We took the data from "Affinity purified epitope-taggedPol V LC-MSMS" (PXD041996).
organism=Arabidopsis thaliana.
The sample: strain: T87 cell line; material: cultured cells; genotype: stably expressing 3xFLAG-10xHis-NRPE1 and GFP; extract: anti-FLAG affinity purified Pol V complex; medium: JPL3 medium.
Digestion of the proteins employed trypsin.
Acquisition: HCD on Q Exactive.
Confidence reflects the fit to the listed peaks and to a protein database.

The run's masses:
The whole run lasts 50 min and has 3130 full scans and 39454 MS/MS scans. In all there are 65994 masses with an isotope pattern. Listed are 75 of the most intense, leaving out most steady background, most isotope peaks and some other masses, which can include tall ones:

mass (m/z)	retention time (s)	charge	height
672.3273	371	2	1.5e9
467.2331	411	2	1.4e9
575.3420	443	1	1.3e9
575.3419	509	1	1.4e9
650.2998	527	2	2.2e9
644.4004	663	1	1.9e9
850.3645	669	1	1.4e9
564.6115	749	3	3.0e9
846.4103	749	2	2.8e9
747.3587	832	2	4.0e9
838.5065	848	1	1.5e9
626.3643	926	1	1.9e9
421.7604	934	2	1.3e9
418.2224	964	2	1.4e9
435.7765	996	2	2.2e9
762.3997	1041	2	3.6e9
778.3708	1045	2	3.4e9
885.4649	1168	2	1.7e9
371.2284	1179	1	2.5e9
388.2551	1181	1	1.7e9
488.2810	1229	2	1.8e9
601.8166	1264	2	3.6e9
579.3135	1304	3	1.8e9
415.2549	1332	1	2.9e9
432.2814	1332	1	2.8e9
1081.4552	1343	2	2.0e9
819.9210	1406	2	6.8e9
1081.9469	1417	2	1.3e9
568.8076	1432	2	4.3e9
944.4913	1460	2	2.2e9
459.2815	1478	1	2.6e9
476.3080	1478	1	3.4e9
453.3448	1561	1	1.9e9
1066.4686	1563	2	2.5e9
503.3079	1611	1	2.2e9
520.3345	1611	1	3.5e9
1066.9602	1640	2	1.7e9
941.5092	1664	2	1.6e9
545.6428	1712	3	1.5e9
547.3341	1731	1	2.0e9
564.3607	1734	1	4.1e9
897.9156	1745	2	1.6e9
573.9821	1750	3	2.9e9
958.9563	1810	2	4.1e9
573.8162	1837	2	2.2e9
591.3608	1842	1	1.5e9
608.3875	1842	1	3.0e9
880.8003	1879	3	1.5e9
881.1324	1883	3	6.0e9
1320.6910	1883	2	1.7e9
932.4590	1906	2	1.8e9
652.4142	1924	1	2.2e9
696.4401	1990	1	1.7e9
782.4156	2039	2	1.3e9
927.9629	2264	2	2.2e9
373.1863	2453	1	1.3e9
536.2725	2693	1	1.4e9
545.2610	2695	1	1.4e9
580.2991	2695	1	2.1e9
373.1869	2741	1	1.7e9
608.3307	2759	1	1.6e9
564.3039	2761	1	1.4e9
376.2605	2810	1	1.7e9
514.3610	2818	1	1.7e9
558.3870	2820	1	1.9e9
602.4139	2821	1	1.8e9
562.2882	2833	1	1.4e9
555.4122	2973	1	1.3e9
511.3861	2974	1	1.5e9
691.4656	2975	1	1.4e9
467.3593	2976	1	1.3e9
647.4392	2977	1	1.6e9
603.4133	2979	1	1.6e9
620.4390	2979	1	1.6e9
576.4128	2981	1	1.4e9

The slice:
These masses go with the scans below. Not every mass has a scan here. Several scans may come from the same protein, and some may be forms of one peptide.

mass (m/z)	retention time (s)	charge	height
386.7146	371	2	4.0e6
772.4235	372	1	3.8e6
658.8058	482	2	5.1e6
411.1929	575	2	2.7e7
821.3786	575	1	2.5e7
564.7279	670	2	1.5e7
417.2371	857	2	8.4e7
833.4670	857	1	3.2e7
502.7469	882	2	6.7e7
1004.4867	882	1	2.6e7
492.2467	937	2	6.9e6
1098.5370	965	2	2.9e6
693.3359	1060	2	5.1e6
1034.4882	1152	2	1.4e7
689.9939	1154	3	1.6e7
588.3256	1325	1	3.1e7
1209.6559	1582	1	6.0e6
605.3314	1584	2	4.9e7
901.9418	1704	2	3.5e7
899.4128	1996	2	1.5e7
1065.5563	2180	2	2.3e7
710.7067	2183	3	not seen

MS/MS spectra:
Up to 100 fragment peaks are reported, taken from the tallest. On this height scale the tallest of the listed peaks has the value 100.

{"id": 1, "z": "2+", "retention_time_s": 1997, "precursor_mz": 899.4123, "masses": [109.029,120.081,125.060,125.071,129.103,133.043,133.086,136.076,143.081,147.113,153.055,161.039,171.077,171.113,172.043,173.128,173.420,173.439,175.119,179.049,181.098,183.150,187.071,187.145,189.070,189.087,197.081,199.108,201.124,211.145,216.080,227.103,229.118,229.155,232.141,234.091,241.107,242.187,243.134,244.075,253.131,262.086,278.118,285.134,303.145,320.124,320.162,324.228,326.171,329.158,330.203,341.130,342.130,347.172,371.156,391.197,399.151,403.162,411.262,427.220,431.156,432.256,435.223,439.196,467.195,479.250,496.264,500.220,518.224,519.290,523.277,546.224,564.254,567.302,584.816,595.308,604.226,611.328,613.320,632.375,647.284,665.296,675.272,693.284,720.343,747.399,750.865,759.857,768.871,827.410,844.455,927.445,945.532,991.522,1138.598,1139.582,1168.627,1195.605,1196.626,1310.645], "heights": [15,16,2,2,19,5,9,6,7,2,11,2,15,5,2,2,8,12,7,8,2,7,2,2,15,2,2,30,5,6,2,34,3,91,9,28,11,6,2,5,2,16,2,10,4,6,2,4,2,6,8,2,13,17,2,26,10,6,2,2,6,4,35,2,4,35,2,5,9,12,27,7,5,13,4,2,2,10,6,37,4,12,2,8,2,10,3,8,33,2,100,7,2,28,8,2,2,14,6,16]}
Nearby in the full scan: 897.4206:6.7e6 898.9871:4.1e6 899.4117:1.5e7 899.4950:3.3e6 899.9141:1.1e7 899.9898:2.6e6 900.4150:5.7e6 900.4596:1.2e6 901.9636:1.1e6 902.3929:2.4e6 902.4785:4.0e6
Fragment ions:
* 844.455 = y8
* 632.375 = y6
* 768.871 = y14++
* 234.091 = a2
* 991.522 = y9
* 120.081 = immonium F
* 262.086 = b2
* 1310.645 = y12
* 1195.605 = y11
* 342.130 = internal PEN[+0.9840]
* 519.290 = y5
* 399.151 = internal PEN[+0.9840]G
* 747.399 = y7
* 232.141 = y2
* 693.284 = internal PEN[+0.9840]GFF
* 1138.598 = y10
* 175.119 = y1
* 546.224 = internal PEN[+0.9840]GF
* 320.124 = internal N[+0.9840]GF
* 613.320 = internal PDLSTV
* 244.075 = b2-H2O
* 133.043 = a1
* 432.256 = y4
* 467.195 = internal N[+0.9840]GFF
* 720.343 = y13++
* 326.171 = internal PDL
* 496.264 = y9++
* 341.130 = b3-H2O
Sequence: C[+57.0215]TPEN[+0.9840]GFFPDLSTVGR (0.99)
Source protein: LL-diaminopimelate aminotransferase, chloroplastic (DAP, Q93ZN9)

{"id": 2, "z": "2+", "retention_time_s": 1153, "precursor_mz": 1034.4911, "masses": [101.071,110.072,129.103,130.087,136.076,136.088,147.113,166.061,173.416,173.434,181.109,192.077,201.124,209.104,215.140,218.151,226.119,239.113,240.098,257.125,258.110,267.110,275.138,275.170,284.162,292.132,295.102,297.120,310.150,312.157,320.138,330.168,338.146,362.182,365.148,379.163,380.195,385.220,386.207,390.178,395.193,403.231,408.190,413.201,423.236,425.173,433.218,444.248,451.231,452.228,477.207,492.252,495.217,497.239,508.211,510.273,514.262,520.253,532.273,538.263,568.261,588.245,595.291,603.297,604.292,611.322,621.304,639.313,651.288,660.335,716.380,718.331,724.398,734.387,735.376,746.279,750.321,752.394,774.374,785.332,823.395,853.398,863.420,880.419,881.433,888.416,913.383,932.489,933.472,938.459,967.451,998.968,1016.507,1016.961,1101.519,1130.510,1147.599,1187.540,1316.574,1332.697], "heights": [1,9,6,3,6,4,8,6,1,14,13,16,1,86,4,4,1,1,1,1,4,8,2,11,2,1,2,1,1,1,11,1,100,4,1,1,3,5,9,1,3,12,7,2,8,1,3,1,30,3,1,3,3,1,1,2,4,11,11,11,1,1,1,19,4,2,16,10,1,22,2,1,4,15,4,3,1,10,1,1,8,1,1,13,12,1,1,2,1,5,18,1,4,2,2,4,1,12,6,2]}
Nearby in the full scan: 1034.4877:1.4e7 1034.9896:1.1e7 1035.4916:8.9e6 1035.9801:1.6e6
Fragment ions:
* 338.146 = b3
* 209.104 = b2
* 451.231 = b4
* 660.335 = y7
* 967.451 = y10
* 621.304 = b6-H2O
* 734.387 = b7-H2O
* 181.109 = a2
* 880.419 = y9
* 403.231 = y4
* 1187.540 = y12
* 881.433 = b8
* 275.170 = y3
* 538.263 = b5
* 320.138 = b3-H2O
* 520.253 = b5-H2O
* 532.273 = y5
* 639.313 = b6
* 752.394 = b7
* 110.072 = immonium H
* 386.207 = y4-NH3
* 423.236 = a4
* 147.113 = y1
* 823.395 = y8
* 267.110 = internal HE
* 136.076 = immonium Y
* 1316.574 = y13
* 129.103 = y1-H2O
* 938.459 = b9
* 385.220 = y4-H2O
* 362.182 = internal HEL-H2O
* 218.151 = y2
* 514.262 = y5-H2O
* 258.110 = internal EQ
* 1130.510 = y11
* 215.140 = internal TI
* 724.398 = a7
* 380.195 = internal HEL
* 433.218 = b4-H2O
* 130.087 = y1-NH3
* 1101.519 = b10
* 863.420 = b8-H2O
* 257.125 = internal QGA
* 998.968 = y19++
* 312.157 = internal ELS-H2O
* 292.132 = internal YGA
* 201.124 = y2-NH3
* 310.150 = a3
* 240.098 = internal EQ-H2O
* 239.113 = internal HE-CO
* 101.071 = immonium Q
* 330.168 = internal ELS
* 365.148 = internal GYSG
Sequence: AHELSTIEGYSGYGAEQGAK (0.99)
Source protein: LL-diaminopimelate aminotransferase, chloroplastic (DAP, Q93ZN9)

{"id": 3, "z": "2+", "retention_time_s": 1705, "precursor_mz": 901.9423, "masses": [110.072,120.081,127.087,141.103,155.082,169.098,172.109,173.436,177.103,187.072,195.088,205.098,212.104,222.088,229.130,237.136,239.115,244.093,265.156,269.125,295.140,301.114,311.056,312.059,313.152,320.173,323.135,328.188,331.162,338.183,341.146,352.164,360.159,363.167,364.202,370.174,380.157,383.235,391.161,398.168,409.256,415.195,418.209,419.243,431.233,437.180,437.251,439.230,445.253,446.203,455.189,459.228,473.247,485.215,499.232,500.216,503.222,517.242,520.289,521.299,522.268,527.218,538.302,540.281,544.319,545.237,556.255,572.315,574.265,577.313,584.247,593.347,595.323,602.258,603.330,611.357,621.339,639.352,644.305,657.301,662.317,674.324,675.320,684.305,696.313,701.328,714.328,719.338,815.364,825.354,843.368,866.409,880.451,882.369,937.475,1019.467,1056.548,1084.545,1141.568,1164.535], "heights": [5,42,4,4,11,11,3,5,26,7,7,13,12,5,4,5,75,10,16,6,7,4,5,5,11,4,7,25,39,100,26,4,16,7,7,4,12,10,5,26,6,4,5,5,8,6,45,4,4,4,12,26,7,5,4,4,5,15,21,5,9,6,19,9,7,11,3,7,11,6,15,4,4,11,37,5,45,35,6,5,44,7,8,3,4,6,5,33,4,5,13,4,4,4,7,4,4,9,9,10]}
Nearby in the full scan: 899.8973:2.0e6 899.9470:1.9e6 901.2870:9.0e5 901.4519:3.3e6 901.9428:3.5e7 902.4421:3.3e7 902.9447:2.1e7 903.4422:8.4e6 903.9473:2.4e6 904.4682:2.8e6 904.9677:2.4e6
Fragment ions:
* 338.183 = b3
* 239.115 = b2
* 437.251 = b4
* 621.339 = b6-H2O
* 662.317 = y7
* 120.081 = immonium F
* 639.352 = b6
* 719.338 = y8
* 341.146 = internal PGGE
* 177.103 = internal GF-CO
* 398.168 = internal PGGEG
* 520.289 = b5-H2O
* 538.302 = b5
* 265.156 = y2
* 205.098 = internal GF
* 212.104 = internal GPG
* 545.237 = internal PGGEGF
* 155.082 = internal PG
* 244.093 = internal GGE
* 1164.535 = y13
* 1141.568 = b12
* 1084.545 = b11
* 187.072 = internal GE
* 937.475 = b10
* 409.256 = a4
* 701.328 = y8-H2O
* 644.305 = y7-H2O
* 269.125 = internal GPGG
* 110.072 = immonium H
* 391.161 = internal GEGF
* 611.357 = a6
* 419.243 = b4-H2O
* 237.136 = internal HV
* 320.173 = b3-H2O
* 880.451 = b9
* 446.203 = internal PGSGF
* 866.409 = y9
* 301.114 = internal GGEG
* 127.087 = internal PG-CO
* 1056.548 = a11
Sequence: THVVTTPGSGFGPGGEGFV (0.99)
Source protein: LL-diaminopimelate aminotransferase, chloroplastic (DAP, Q93ZN9)

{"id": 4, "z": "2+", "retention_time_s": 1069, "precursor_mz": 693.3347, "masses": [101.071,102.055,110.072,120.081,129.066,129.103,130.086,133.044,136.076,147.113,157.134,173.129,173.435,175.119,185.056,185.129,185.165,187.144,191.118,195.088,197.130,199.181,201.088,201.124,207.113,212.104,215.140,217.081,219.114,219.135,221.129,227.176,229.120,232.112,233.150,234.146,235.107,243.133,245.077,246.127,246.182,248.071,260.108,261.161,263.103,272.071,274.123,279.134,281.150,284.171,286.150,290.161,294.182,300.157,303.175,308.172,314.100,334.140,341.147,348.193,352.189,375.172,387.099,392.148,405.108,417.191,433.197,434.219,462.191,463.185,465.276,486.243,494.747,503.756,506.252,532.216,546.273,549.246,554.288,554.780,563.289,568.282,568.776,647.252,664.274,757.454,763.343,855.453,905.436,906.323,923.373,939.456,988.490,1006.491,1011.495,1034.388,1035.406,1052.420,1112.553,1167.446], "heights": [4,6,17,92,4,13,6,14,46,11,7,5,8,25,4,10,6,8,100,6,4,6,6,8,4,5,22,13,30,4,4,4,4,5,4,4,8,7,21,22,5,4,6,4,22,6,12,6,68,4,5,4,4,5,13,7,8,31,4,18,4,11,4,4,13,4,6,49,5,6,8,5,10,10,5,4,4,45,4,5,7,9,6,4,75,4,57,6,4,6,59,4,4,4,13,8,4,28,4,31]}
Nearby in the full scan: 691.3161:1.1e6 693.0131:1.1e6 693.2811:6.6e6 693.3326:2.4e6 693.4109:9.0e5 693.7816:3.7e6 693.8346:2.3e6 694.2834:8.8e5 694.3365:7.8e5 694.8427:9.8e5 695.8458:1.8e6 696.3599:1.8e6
Fragment ions:
* 246.127 = a2
* 110.072 = immonium H
* 133.044 = a1
* 129.103 = y1-H2O
* 1011.495 = y9
* 274.123 = b2
* 375.172 = b3
* 147.113 = y1
* 102.055 = immonium E
* 130.086 = y1-NH3
* 486.243 = y4
* 506.252 = y9++
* 284.171 = y2
* 1112.553 = y10
Sequence: C[+57.0215]LTPEGLEAMHK (0.25)
Source protein: LL-diaminopimelate aminotransferase, chloroplastic (DAP, Q93ZN9), if the peptide is right

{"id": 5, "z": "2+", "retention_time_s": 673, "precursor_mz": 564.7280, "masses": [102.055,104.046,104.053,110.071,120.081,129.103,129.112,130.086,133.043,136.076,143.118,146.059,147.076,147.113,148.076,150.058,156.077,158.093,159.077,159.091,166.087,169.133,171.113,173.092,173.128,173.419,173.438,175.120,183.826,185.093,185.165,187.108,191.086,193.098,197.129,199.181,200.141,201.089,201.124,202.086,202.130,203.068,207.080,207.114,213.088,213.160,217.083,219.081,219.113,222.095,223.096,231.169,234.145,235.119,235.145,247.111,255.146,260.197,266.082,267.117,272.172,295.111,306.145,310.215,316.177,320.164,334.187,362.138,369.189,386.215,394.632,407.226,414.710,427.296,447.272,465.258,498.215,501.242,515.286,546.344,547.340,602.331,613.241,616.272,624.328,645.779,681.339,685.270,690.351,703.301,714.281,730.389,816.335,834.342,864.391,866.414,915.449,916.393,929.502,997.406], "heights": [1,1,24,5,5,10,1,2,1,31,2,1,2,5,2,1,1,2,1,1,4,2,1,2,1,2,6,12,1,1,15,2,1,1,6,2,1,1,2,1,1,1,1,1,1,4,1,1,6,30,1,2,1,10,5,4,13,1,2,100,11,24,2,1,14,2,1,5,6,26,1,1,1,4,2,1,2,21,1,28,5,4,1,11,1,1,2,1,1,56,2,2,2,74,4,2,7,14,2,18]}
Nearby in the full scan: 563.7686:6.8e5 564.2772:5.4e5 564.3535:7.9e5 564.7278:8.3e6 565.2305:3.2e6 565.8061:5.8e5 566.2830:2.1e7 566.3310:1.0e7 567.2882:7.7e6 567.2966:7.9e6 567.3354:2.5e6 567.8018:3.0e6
Fragment ions:
* 267.117 = a2
* 834.342 = y7
* 703.301 = y6
* 136.076 = immonium Y
* 386.215 = y3
* 295.111 = b2
* 104.053 = immonium M
* 501.242 = y4
* 997.406 = y8
* 255.146 = y2-NH3
* 175.120 = y1
* 272.172 = y2
* 616.272 = y5
* 369.189 = y3-NH3
* 816.335 = y7-H2O
* 158.093 = y1-NH3
* 219.081 = internal MS
* 203.068 = internal SD
* 191.086 = internal MS-CO
Sequence: MYMSDDNPR (0.99)
Source protein: LL-diaminopimelate aminotransferase, chloroplastic (DAP, Q93ZN9)

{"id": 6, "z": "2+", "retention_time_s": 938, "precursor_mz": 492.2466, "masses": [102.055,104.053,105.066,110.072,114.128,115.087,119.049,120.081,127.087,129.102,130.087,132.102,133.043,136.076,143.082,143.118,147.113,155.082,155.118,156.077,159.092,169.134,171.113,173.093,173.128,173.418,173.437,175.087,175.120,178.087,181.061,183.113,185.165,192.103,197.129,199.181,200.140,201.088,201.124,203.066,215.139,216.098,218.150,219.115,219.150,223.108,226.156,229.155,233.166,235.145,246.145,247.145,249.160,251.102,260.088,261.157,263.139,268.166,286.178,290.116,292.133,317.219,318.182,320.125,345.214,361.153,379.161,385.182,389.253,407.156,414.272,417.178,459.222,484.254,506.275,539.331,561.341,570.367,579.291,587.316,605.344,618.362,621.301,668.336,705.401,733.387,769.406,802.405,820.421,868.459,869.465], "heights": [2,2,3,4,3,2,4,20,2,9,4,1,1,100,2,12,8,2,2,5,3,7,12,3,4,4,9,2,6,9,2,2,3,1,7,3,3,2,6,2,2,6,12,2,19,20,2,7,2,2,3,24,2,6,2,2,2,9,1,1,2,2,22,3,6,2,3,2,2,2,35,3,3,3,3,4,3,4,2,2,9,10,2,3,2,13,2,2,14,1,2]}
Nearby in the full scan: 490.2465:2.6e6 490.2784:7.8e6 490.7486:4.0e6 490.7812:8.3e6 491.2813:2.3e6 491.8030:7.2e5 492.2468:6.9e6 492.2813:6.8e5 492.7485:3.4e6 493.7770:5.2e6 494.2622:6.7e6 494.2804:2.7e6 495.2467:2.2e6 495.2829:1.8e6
Fragment ions:
* 136.076 = immonium Y
* 414.272 = y4
* 223.108 = a2
* 120.081 = immonium F
* 820.421 = y8
* 733.387 = y7
* 171.113 = internal VA
* 218.150 = y2
* 143.118 = internal VA-CO
* 618.362 = y6
* 129.102 = y1-H2O
* 268.166 = internal PVA
* 147.113 = y1
* 169.134 = internal PV-CO
* 197.129 = internal PV
* 251.102 = b2
* 201.124 = y2-NH3
* 130.087 = y1-NH3
* 320.125 = internal DGF
* 561.341 = y5
* 200.140 = y2-H2O
* 417.178 = internal DGFP
* 317.219 = y3
* 260.088 = internal SDG
* 203.066 = internal SD
* 802.405 = y8-H2O
* 407.156 = internal SDGF
Sequence: YSDGFPVAK (0.99)
Source protein: LL-diaminopimelate aminotransferase, chloroplastic (DAP, Q93ZN9)

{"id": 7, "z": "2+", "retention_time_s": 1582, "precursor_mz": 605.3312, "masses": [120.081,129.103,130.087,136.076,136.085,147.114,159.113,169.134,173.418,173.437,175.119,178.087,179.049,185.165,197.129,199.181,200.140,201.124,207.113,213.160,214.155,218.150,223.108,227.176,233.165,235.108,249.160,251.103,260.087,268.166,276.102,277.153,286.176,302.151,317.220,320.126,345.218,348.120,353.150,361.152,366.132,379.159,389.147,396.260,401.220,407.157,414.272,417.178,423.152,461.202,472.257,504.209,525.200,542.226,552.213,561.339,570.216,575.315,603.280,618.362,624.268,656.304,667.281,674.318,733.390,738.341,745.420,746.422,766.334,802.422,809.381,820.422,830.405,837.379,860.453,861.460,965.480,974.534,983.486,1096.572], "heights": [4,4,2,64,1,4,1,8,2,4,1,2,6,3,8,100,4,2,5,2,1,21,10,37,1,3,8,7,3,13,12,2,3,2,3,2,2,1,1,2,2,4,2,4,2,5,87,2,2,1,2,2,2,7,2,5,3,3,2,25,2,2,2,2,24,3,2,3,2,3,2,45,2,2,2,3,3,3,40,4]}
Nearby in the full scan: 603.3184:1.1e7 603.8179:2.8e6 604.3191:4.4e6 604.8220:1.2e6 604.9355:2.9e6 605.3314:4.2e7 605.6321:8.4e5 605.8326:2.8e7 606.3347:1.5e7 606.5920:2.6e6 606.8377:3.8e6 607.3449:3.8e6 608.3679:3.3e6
Relative to scan 6, the neutral mass is about 226.17 Da heavier. Shared peaks include that scan's y1, y2, y3, y4, y5, y6, y7 and y8.
Fragment ions:
* 199.181 = a2
* 414.272 = y4
* 136.076 = immonium Y
* 820.422 = y8
* 983.486 = y9
* 227.176 = b2
* 618.362 = y6
* 733.390 = y7
* 218.150 = y2
* 268.166 = internal PVA
* 223.108 = internal YS-CO
* 197.129 = internal PV
* 249.160 = internal LY-CO
* 169.134 = internal PV-CO
* 251.103 = internal YS
* 407.157 = internal SDGF
* 561.339 = y5
* 120.081 = immonium F
* 200.140 = y2-H2O
* 147.114 = y1
* 396.260 = y4-H2O
* 1096.572 = y10
* 129.103 = y1-H2O
* 317.220 = y3
* 260.087 = internal SDG
* 965.480 = y9-H2O
* 366.132 = internal YSD
* 277.153 = internal LY
* 320.126 = internal DGF
* 302.151 = internal GFP
* 423.152 = internal YSDG
* 417.178 = internal DGFP
* 201.124 = y2-NH3
* 401.220 = internal GFPV
* 130.087 = y1-NH3
* 348.120 = internal YSD-H2O
Sequence: LLYSDGFPVAK (0.99)
Source protein: LL-diaminopimelate aminotransferase, chloroplastic (DAP, Q93ZN9)

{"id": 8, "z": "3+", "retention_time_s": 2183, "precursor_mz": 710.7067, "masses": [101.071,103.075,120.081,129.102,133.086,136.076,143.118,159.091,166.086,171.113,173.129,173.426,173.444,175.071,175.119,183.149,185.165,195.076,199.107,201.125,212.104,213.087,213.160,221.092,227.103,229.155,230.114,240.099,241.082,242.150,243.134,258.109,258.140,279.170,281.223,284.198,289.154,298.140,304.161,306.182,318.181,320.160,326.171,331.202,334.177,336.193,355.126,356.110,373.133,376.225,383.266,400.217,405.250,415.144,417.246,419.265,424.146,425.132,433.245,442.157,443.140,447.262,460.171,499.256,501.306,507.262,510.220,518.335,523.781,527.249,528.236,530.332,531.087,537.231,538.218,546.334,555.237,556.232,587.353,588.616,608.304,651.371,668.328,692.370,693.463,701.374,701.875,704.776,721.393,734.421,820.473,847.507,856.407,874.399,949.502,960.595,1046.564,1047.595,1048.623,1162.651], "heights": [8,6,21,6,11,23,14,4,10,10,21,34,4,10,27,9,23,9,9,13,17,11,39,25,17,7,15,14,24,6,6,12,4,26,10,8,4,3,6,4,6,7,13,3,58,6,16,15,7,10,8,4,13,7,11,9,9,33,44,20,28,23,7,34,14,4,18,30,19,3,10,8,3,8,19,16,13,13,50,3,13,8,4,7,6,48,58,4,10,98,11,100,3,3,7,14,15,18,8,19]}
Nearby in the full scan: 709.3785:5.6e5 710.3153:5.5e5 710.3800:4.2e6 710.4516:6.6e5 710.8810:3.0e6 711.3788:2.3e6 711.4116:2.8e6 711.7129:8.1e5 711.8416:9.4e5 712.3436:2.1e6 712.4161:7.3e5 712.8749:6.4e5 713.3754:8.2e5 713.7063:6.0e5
Fragment ions:
* 173.129 = a2
* 523.781 = y10++
* 1046.564 = y10
* 201.125 = b2
* 608.304 = y6
* 820.473 = y8
* 721.393 = y7
* 949.502 = y9
* 129.102 = y1-H2O
* 507.262 = y5
* 258.140 = b3
* 874.399 = b9
* 856.407 = b9-H2O
Sequence: SLGIGDTTEPIPEVITSAMAK (0.85)
Source protein: LL-diaminopimelate aminotransferase, chloroplastic (DAP, Q93ZN9)

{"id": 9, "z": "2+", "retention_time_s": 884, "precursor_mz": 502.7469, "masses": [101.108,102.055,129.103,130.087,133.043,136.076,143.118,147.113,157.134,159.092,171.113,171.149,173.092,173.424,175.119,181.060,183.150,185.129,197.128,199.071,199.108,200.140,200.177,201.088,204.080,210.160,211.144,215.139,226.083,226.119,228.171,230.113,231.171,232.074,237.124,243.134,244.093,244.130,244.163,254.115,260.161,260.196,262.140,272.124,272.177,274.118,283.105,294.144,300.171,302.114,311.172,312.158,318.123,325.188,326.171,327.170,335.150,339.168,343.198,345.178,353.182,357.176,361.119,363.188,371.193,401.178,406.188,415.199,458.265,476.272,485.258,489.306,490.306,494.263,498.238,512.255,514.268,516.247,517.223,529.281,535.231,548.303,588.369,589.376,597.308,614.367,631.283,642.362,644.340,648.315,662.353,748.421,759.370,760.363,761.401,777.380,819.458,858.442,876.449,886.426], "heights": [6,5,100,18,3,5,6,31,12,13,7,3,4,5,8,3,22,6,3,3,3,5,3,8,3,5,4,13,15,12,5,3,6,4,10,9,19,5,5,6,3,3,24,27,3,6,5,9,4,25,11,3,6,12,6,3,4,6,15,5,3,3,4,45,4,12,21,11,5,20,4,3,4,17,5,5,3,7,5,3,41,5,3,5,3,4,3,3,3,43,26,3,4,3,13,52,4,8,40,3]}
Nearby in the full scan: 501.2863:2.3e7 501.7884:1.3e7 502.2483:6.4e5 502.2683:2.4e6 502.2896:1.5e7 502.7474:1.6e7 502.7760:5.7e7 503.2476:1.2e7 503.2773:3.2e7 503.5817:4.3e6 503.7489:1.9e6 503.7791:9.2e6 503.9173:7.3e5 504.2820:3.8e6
Fragment ions:
* 648.315 = y5
* 535.231 = y4
* 406.188 = y3
* 244.093 = b2
* 226.083 = b2-H2O
* 761.401 = y6
* 175.119 = y1
* 318.123 = y2-NH3
* 339.168 = b3-H2O
* 517.223 = y4-H2O
* 102.055 = a1
* 335.150 = y2
* 357.176 = b3
* 631.283 = y5-NH3
* 133.043 = immonium C(cam)
Sequence: ENILEAC[+57.0215]R (0.99)
Source protein: LL-diaminopimelate aminotransferase, chloroplastic (DAP, Q93ZN9)
Likely also present: KVDWLTDK/2 at m/z 502.78, with y1 147.113, b2 228.171, y2 262.140, b3 343.198, y3 363.188, y4 476.272, b4 529.281, b5 642.362, y5 662.353, y6 777.380, b7 858.442, y7 876.449

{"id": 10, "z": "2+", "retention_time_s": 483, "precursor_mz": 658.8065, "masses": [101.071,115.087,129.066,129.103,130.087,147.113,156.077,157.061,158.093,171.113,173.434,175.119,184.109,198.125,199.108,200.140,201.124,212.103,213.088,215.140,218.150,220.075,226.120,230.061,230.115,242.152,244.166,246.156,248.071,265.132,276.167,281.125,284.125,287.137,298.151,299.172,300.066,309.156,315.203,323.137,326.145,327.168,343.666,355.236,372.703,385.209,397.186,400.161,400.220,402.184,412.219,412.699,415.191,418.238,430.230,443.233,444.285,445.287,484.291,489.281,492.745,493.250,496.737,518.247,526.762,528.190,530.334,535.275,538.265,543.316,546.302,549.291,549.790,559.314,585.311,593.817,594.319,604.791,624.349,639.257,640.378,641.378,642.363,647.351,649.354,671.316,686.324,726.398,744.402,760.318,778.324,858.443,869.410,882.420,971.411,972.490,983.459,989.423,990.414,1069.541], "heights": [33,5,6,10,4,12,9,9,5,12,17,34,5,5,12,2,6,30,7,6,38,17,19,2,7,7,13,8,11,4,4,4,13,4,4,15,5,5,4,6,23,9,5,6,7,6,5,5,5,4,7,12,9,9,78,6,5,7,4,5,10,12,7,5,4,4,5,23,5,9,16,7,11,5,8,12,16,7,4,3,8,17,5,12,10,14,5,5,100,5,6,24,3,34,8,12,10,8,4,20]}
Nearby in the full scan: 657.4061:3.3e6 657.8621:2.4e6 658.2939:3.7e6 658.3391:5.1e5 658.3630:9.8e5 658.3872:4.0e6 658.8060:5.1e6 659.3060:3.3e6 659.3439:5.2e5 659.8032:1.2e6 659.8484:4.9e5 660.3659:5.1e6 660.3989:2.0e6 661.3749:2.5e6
Fragment ions:
* 744.402 = y8
* 175.119 = y1
* 212.103 = internal TGA-H2O
* 858.443 = y9
* 326.145 = internal PNN
* 535.275 = y11++
* 1069.541 = y11
* 220.075 = a2
* 546.302 = y6
* 972.490 = y10
* 647.351 = y7
* 248.071 = b2
* 327.168 = internal PTGA
* 418.238 = y4
* 372.703 = y8++
* 230.115 = internal TGA
* 489.281 = y5
* 158.093 = y1-NH3
* 726.398 = y8-H2O
* 276.167 = y2
* 526.762 = y11-NH3++
* 230.061 = b2-H2O
Sequence: C[+57.0215]SPNNPTGAAATR (0.99)
Source protein: LL-diaminopimelate aminotransferase, chloroplastic (DAP, Q93ZN9)

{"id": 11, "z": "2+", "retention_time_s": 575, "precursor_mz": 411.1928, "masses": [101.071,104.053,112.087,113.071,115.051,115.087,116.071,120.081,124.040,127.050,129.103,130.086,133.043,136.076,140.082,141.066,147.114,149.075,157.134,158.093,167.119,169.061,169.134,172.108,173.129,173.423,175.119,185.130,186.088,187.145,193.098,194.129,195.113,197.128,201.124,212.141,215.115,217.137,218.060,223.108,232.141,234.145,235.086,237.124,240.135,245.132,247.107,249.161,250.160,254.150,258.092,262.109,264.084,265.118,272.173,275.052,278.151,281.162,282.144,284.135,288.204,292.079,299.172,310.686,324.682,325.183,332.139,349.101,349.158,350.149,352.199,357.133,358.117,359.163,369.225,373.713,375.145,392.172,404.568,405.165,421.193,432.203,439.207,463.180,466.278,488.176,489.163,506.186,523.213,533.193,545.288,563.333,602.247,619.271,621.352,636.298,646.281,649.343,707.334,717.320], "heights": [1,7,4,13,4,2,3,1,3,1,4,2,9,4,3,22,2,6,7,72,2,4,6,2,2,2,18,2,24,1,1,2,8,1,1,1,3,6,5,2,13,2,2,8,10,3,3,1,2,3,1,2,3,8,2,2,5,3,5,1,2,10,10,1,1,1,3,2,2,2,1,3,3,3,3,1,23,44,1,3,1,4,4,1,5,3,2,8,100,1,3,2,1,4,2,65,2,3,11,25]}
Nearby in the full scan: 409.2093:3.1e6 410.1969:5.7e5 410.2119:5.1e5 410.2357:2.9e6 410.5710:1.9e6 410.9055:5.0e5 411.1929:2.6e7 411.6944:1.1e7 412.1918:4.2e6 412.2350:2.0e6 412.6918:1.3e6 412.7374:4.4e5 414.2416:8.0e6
Fragment ions:
* 523.213 = y4
* 158.093 = a2
* 636.298 = y5
* 392.172 = y3
* 186.088 = b2
* 375.145 = y3-NH3
* 175.119 = y1
* 232.141 = y2
* 707.334 = y6
* 299.172 = b3
* 292.079 = internal MC[+57.0215]
* 133.043 = immonium C(cam)
* 506.186 = y4-NH3
* 104.053 = immonium M
* 157.134 = internal AL-CO
* 217.137 = internal LM-CO
* 218.060 = internal C[+57.0215]G
* 282.144 = b3-NH3
* 112.087 = immonium R-NH3
* 169.061 = b2-NH3
* 619.271 = y5-NH3
* 215.115 = y2-NH3
* 281.162 = b3-H2O
* 405.165 = internal LMC[+57.0215]
* 264.084 = internal MC[+57.0215]-CO
* 245.132 = internal LM
* 185.130 = internal AL
* 262.109 = y4++
* 349.101 = internal MC[+57.0215]G
Sequence: NALMC[+57.0215]GR (0.99)
Source protein: At4g22010 (SKS4, O65449)

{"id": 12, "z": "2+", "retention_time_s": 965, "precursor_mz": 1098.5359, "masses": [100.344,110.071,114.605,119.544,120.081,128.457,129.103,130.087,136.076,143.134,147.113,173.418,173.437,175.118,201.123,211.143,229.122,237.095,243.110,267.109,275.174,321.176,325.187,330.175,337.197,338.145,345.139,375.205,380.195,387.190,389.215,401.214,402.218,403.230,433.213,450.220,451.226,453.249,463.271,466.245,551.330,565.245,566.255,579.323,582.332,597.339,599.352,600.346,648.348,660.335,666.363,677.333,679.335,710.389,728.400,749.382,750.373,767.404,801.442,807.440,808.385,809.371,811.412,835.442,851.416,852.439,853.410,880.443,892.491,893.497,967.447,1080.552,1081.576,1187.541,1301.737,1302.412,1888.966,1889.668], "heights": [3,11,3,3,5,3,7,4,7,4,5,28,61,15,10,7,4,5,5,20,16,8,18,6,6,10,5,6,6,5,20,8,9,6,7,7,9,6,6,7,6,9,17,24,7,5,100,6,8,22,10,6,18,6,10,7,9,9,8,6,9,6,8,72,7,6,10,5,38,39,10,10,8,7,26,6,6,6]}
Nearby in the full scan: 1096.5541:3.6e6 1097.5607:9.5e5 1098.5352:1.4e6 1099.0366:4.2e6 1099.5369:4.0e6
Against scan 2, this peptide measures about 128.09 Da heavier. The peaks in common include scan 2's y1, y3, y4, y7, y10 and y12. Shifted by that mass: that scan's b2 to 337.197 (b3 here), b3 to 466.245 (b4 here), b4 to 579.323 (b5 here), b5 to 666.363 (b6 here), b6 to 767.404 (b7 here).
Fragment ions:
* 579.323 = b5
* 660.335 = y7
* 275.174 = y3
* 110.071 = immonium H
* 967.447 = y10
* 666.363 = b6
* 201.123 = y2-NH3
* 750.373 = b7-NH3
* 767.404 = b7
* 648.348 = b6-H2O
* 129.103 = y1-H2O
* 749.382 = b7-H2O
* 466.245 = b4
* 136.076 = immonium Y
* 1187.541 = y12
* 809.371 = y16++
* 551.330 = a5
* 403.230 = y4
* 337.197 = b3
* 147.113 = y1
* 130.087 = y1-NH3
Sequence: KAHELSTIEGYSGYGAEQGAK (0.99)
Source protein: LL-diaminopimelate aminotransferase, chloroplastic (DAP, Q93ZN9)

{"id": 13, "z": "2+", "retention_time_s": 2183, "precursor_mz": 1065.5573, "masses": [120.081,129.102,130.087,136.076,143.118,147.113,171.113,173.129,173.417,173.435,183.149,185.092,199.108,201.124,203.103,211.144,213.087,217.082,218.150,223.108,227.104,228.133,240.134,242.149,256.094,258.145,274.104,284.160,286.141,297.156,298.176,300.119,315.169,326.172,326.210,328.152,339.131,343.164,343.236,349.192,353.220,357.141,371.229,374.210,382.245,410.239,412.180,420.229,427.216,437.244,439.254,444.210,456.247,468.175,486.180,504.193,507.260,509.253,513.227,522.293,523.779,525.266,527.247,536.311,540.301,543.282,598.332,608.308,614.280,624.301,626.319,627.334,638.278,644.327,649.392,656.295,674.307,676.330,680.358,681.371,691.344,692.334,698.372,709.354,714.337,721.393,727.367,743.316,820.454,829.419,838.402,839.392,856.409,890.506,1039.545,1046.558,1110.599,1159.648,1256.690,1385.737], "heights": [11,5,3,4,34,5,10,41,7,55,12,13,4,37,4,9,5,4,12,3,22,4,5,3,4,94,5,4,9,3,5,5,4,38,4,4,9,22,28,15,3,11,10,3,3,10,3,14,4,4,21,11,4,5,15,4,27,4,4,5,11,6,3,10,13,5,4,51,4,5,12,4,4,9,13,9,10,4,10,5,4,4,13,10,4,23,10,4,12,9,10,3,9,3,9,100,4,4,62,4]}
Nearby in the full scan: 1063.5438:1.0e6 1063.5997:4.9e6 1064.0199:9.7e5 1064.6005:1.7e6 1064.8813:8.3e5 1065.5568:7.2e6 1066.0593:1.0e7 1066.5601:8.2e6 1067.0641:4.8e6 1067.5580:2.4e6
Same neutral mass as scan 8, in a different charge state and at about the same time. Recurring here: that scan's b2, b3, y5, y6, y7, y8, y10 and y10++.
Fragment ions:
* 1046.558 = y10
* 258.145 = b3
* 1256.690 = y12
* 608.308 = y6
* 173.129 = a2
* 326.172 = internal PEV
* 201.124 = b2
* 143.118 = internal LG-CO
* 343.236 = a4
* 507.260 = y5
* 721.393 = y7
* 343.164 = internal GIGD
* 227.104 = internal EP
* 439.254 = internal IPEV
* 349.192 = y3
* 420.229 = y4
* 649.392 = internal PIPEVI
* 540.301 = internal PEVIT
* 185.092 = internal TT-H2O
* 183.149 = internal PI-CO
* 218.150 = y2
* 626.319 = b7-H2O
* 820.454 = y8
* 523.779 = y10++
* 371.229 = b4
* 171.113 = internal LG
* 536.311 = internal PIPEV
* 727.367 = b8-H2O
* 410.239 = b5-H2O
* 856.409 = b9-H2O
* 286.141 = internal IGD
* 211.144 = internal PI
* 644.327 = b7
* 525.266 = b6-H2O
* 240.134 = b3-H2O
* 147.113 = y1
* 129.102 = y1-H2O
* 543.282 = b6
* 274.104 = internal GDT
* 328.152 = internal TEP
* 217.082 = internal DT
* 199.108 = internal EP-CO
* 437.244 = internal EPIP
* 1159.648 = y11
* 256.094 = internal GDT-H2O
* 203.103 = internal TT
* 228.133 = internal GIG
* 1385.737 = y13
* 627.334 = internal PEVITS
* 353.220 = b4-H2O
* 130.087 = y1-NH3
Sequence: SLGIGDTTEPIPEVITSAMAK (0.99)
Source protein: LL-diaminopimelate aminotransferase, chloroplastic (DAP, Q93ZN9)

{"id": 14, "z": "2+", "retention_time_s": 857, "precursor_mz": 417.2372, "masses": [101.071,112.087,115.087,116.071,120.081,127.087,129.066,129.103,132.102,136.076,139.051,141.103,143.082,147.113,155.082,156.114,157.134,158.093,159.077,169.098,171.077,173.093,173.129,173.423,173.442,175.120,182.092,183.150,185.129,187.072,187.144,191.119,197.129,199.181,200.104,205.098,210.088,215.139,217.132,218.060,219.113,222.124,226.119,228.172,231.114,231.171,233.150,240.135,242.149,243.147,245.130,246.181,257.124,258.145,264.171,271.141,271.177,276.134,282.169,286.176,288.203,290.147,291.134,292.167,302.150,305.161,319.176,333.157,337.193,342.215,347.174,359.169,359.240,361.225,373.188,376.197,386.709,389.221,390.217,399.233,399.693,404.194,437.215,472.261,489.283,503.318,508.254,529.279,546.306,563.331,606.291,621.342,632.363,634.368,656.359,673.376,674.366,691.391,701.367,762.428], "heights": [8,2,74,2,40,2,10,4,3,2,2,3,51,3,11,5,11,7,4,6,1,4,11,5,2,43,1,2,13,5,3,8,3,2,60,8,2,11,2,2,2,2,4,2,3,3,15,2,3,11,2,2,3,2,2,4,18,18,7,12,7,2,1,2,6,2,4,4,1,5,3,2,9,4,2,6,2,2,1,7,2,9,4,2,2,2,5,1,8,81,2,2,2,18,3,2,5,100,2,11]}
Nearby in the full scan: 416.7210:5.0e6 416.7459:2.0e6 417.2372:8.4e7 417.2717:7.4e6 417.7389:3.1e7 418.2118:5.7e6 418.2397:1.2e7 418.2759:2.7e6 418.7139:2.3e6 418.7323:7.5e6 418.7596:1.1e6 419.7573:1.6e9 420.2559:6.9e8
Fragment ions:
* 691.391 = y7
* 563.331 = y5
* 115.087 = a2
* 200.104 = b3
* 143.082 = b2
* 175.120 = y1
* 120.081 = immonium F
* 276.134 = internal GAF
* 634.368 = y6
* 271.177 = y2-NH3
* 185.129 = internal AI
* 762.428 = y8
* 243.147 = a4
* 157.134 = internal AI-CO
* 129.066 = internal AG
* 359.240 = y3
* 205.098 = internal FG
* 101.071 = internal AG-CO
* 546.306 = y5-NH3
* 191.119 = internal AF-CO
* 399.233 = y4-NH3
* 282.169 = y5++
* 158.093 = y1-NH3
* 288.203 = y2
* 674.366 = y7-NH3
* 342.215 = y3-NH3
* 271.141 = b4
* 333.157 = internal GAFG
* 347.174 = internal AGAF
* 242.149 = internal GAI
* 219.113 = internal AF
* 112.087 = immonium R-NH3
* 389.221 = internal FGAI
* 182.092 = b3-H2O
Sequence: AAGAFGAIR (0.99)
Source protein: At4g22010 (SKS4, O65449)

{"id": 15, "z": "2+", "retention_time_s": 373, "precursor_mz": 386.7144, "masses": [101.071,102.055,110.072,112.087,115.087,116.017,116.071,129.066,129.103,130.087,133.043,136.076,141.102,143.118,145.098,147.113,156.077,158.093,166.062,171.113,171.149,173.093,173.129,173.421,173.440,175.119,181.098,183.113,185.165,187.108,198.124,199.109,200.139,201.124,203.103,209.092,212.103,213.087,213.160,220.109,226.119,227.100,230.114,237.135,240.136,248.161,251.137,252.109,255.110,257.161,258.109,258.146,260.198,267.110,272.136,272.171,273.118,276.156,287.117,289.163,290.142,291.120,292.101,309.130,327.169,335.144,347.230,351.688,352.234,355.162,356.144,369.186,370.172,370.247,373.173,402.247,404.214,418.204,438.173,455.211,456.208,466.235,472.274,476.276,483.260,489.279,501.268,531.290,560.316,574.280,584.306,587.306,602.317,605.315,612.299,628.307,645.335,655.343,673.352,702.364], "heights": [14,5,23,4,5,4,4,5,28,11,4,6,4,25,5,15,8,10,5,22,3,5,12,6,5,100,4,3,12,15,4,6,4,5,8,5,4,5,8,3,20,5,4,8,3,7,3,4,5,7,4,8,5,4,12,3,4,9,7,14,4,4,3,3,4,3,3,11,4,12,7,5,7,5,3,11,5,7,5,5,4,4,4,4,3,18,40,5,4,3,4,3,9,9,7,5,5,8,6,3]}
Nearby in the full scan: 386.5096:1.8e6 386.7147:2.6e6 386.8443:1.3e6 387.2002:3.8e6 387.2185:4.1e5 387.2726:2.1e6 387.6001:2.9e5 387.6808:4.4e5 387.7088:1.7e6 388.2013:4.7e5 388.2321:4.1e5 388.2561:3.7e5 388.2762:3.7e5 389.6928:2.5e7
Fragment ions:
* 501.268 = y4
* 129.103 = y1-H2O
* 143.118 = a2
* 171.113 = b2
* 147.113 = y1
* 101.071 = immonium Q
* 355.162 = internal PQE
* 130.087 = y1-NH3
* 602.317 = y5
* 276.156 = y2
* 258.146 = y2-H2O
* 655.343 = y6-H2O
* 673.352 = y6
* 102.055 = immonium E
* 404.214 = y3
* 584.306 = y5-H2O
* 327.169 = internal TPQ
* 456.208 = internal TPQE
* 251.137 = y4++
* 483.260 = y4-H2O
Sequence: VATPQEK (0.99)
Source protein: LL-diaminopimelate aminotransferase, chloroplastic (DAP, Q93ZN9)

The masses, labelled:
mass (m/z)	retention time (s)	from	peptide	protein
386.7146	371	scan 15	VATPQEK	DAP
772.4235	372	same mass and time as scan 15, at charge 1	VATPQEK	DAP
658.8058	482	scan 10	C[+57.0215]SPNNPTGAAATR	DAP
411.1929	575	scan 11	NALMC[+57.0215]GR	SKS4
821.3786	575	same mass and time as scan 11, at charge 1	NALMC[+57.0215]GR	SKS4
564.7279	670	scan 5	MYMSDDNPR	DAP
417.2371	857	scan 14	AAGAFGAIR	SKS4
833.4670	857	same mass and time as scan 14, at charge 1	AAGAFGAIR	SKS4
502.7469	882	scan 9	ENILEAC[+57.0215]R	DAP
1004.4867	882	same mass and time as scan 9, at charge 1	ENILEAC[+57.0215]R	DAP
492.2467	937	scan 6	YSDGFPVAK	DAP
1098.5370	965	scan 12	KAHELSTIEGYSGYGAEQGAK	DAP
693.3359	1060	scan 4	C[+57.0215]LTPEGLEAMHK (only a guess)	DAP, if the peptide is right
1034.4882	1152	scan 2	AHELSTIEGYSGYGAEQGAK	DAP
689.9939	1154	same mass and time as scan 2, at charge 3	AHELSTIEGYSGYGAEQGAK	DAP
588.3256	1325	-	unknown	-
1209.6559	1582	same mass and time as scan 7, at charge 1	LLYSDGFPVAK	DAP
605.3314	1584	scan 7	LLYSDGFPVAK	DAP
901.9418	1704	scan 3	THVVTTPGSGFGPGGEGFV	DAP
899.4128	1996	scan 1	C[+57.0215]TPEN[+0.9840]GFFPDLSTVGR	DAP
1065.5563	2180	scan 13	SLGIGDTTEPIPEVITSAMAK	DAP
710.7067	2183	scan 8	SLGIGDTTEPIPEVITSAMAK	DAP

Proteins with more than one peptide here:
- Scans 1, 2, 3, 5, 6, 7, 8, 9, 10, 12, 13 and 15: 11 peptides of LL-diaminopimelate aminotransferase, chloroplastic (DAP, Q93ZN9). These scans cover residues 46-52, 95-136, 218-233, 240-252, 277-285, 323-333, 420-438 and 447-454 of its 461 residues. Scan 4 may belong here too.
- Scans 11 and 14: 2 peptides of At4g22010 (SKS4, O65449). These scans cover residues 133-141 and 526-532 of its 541 residues.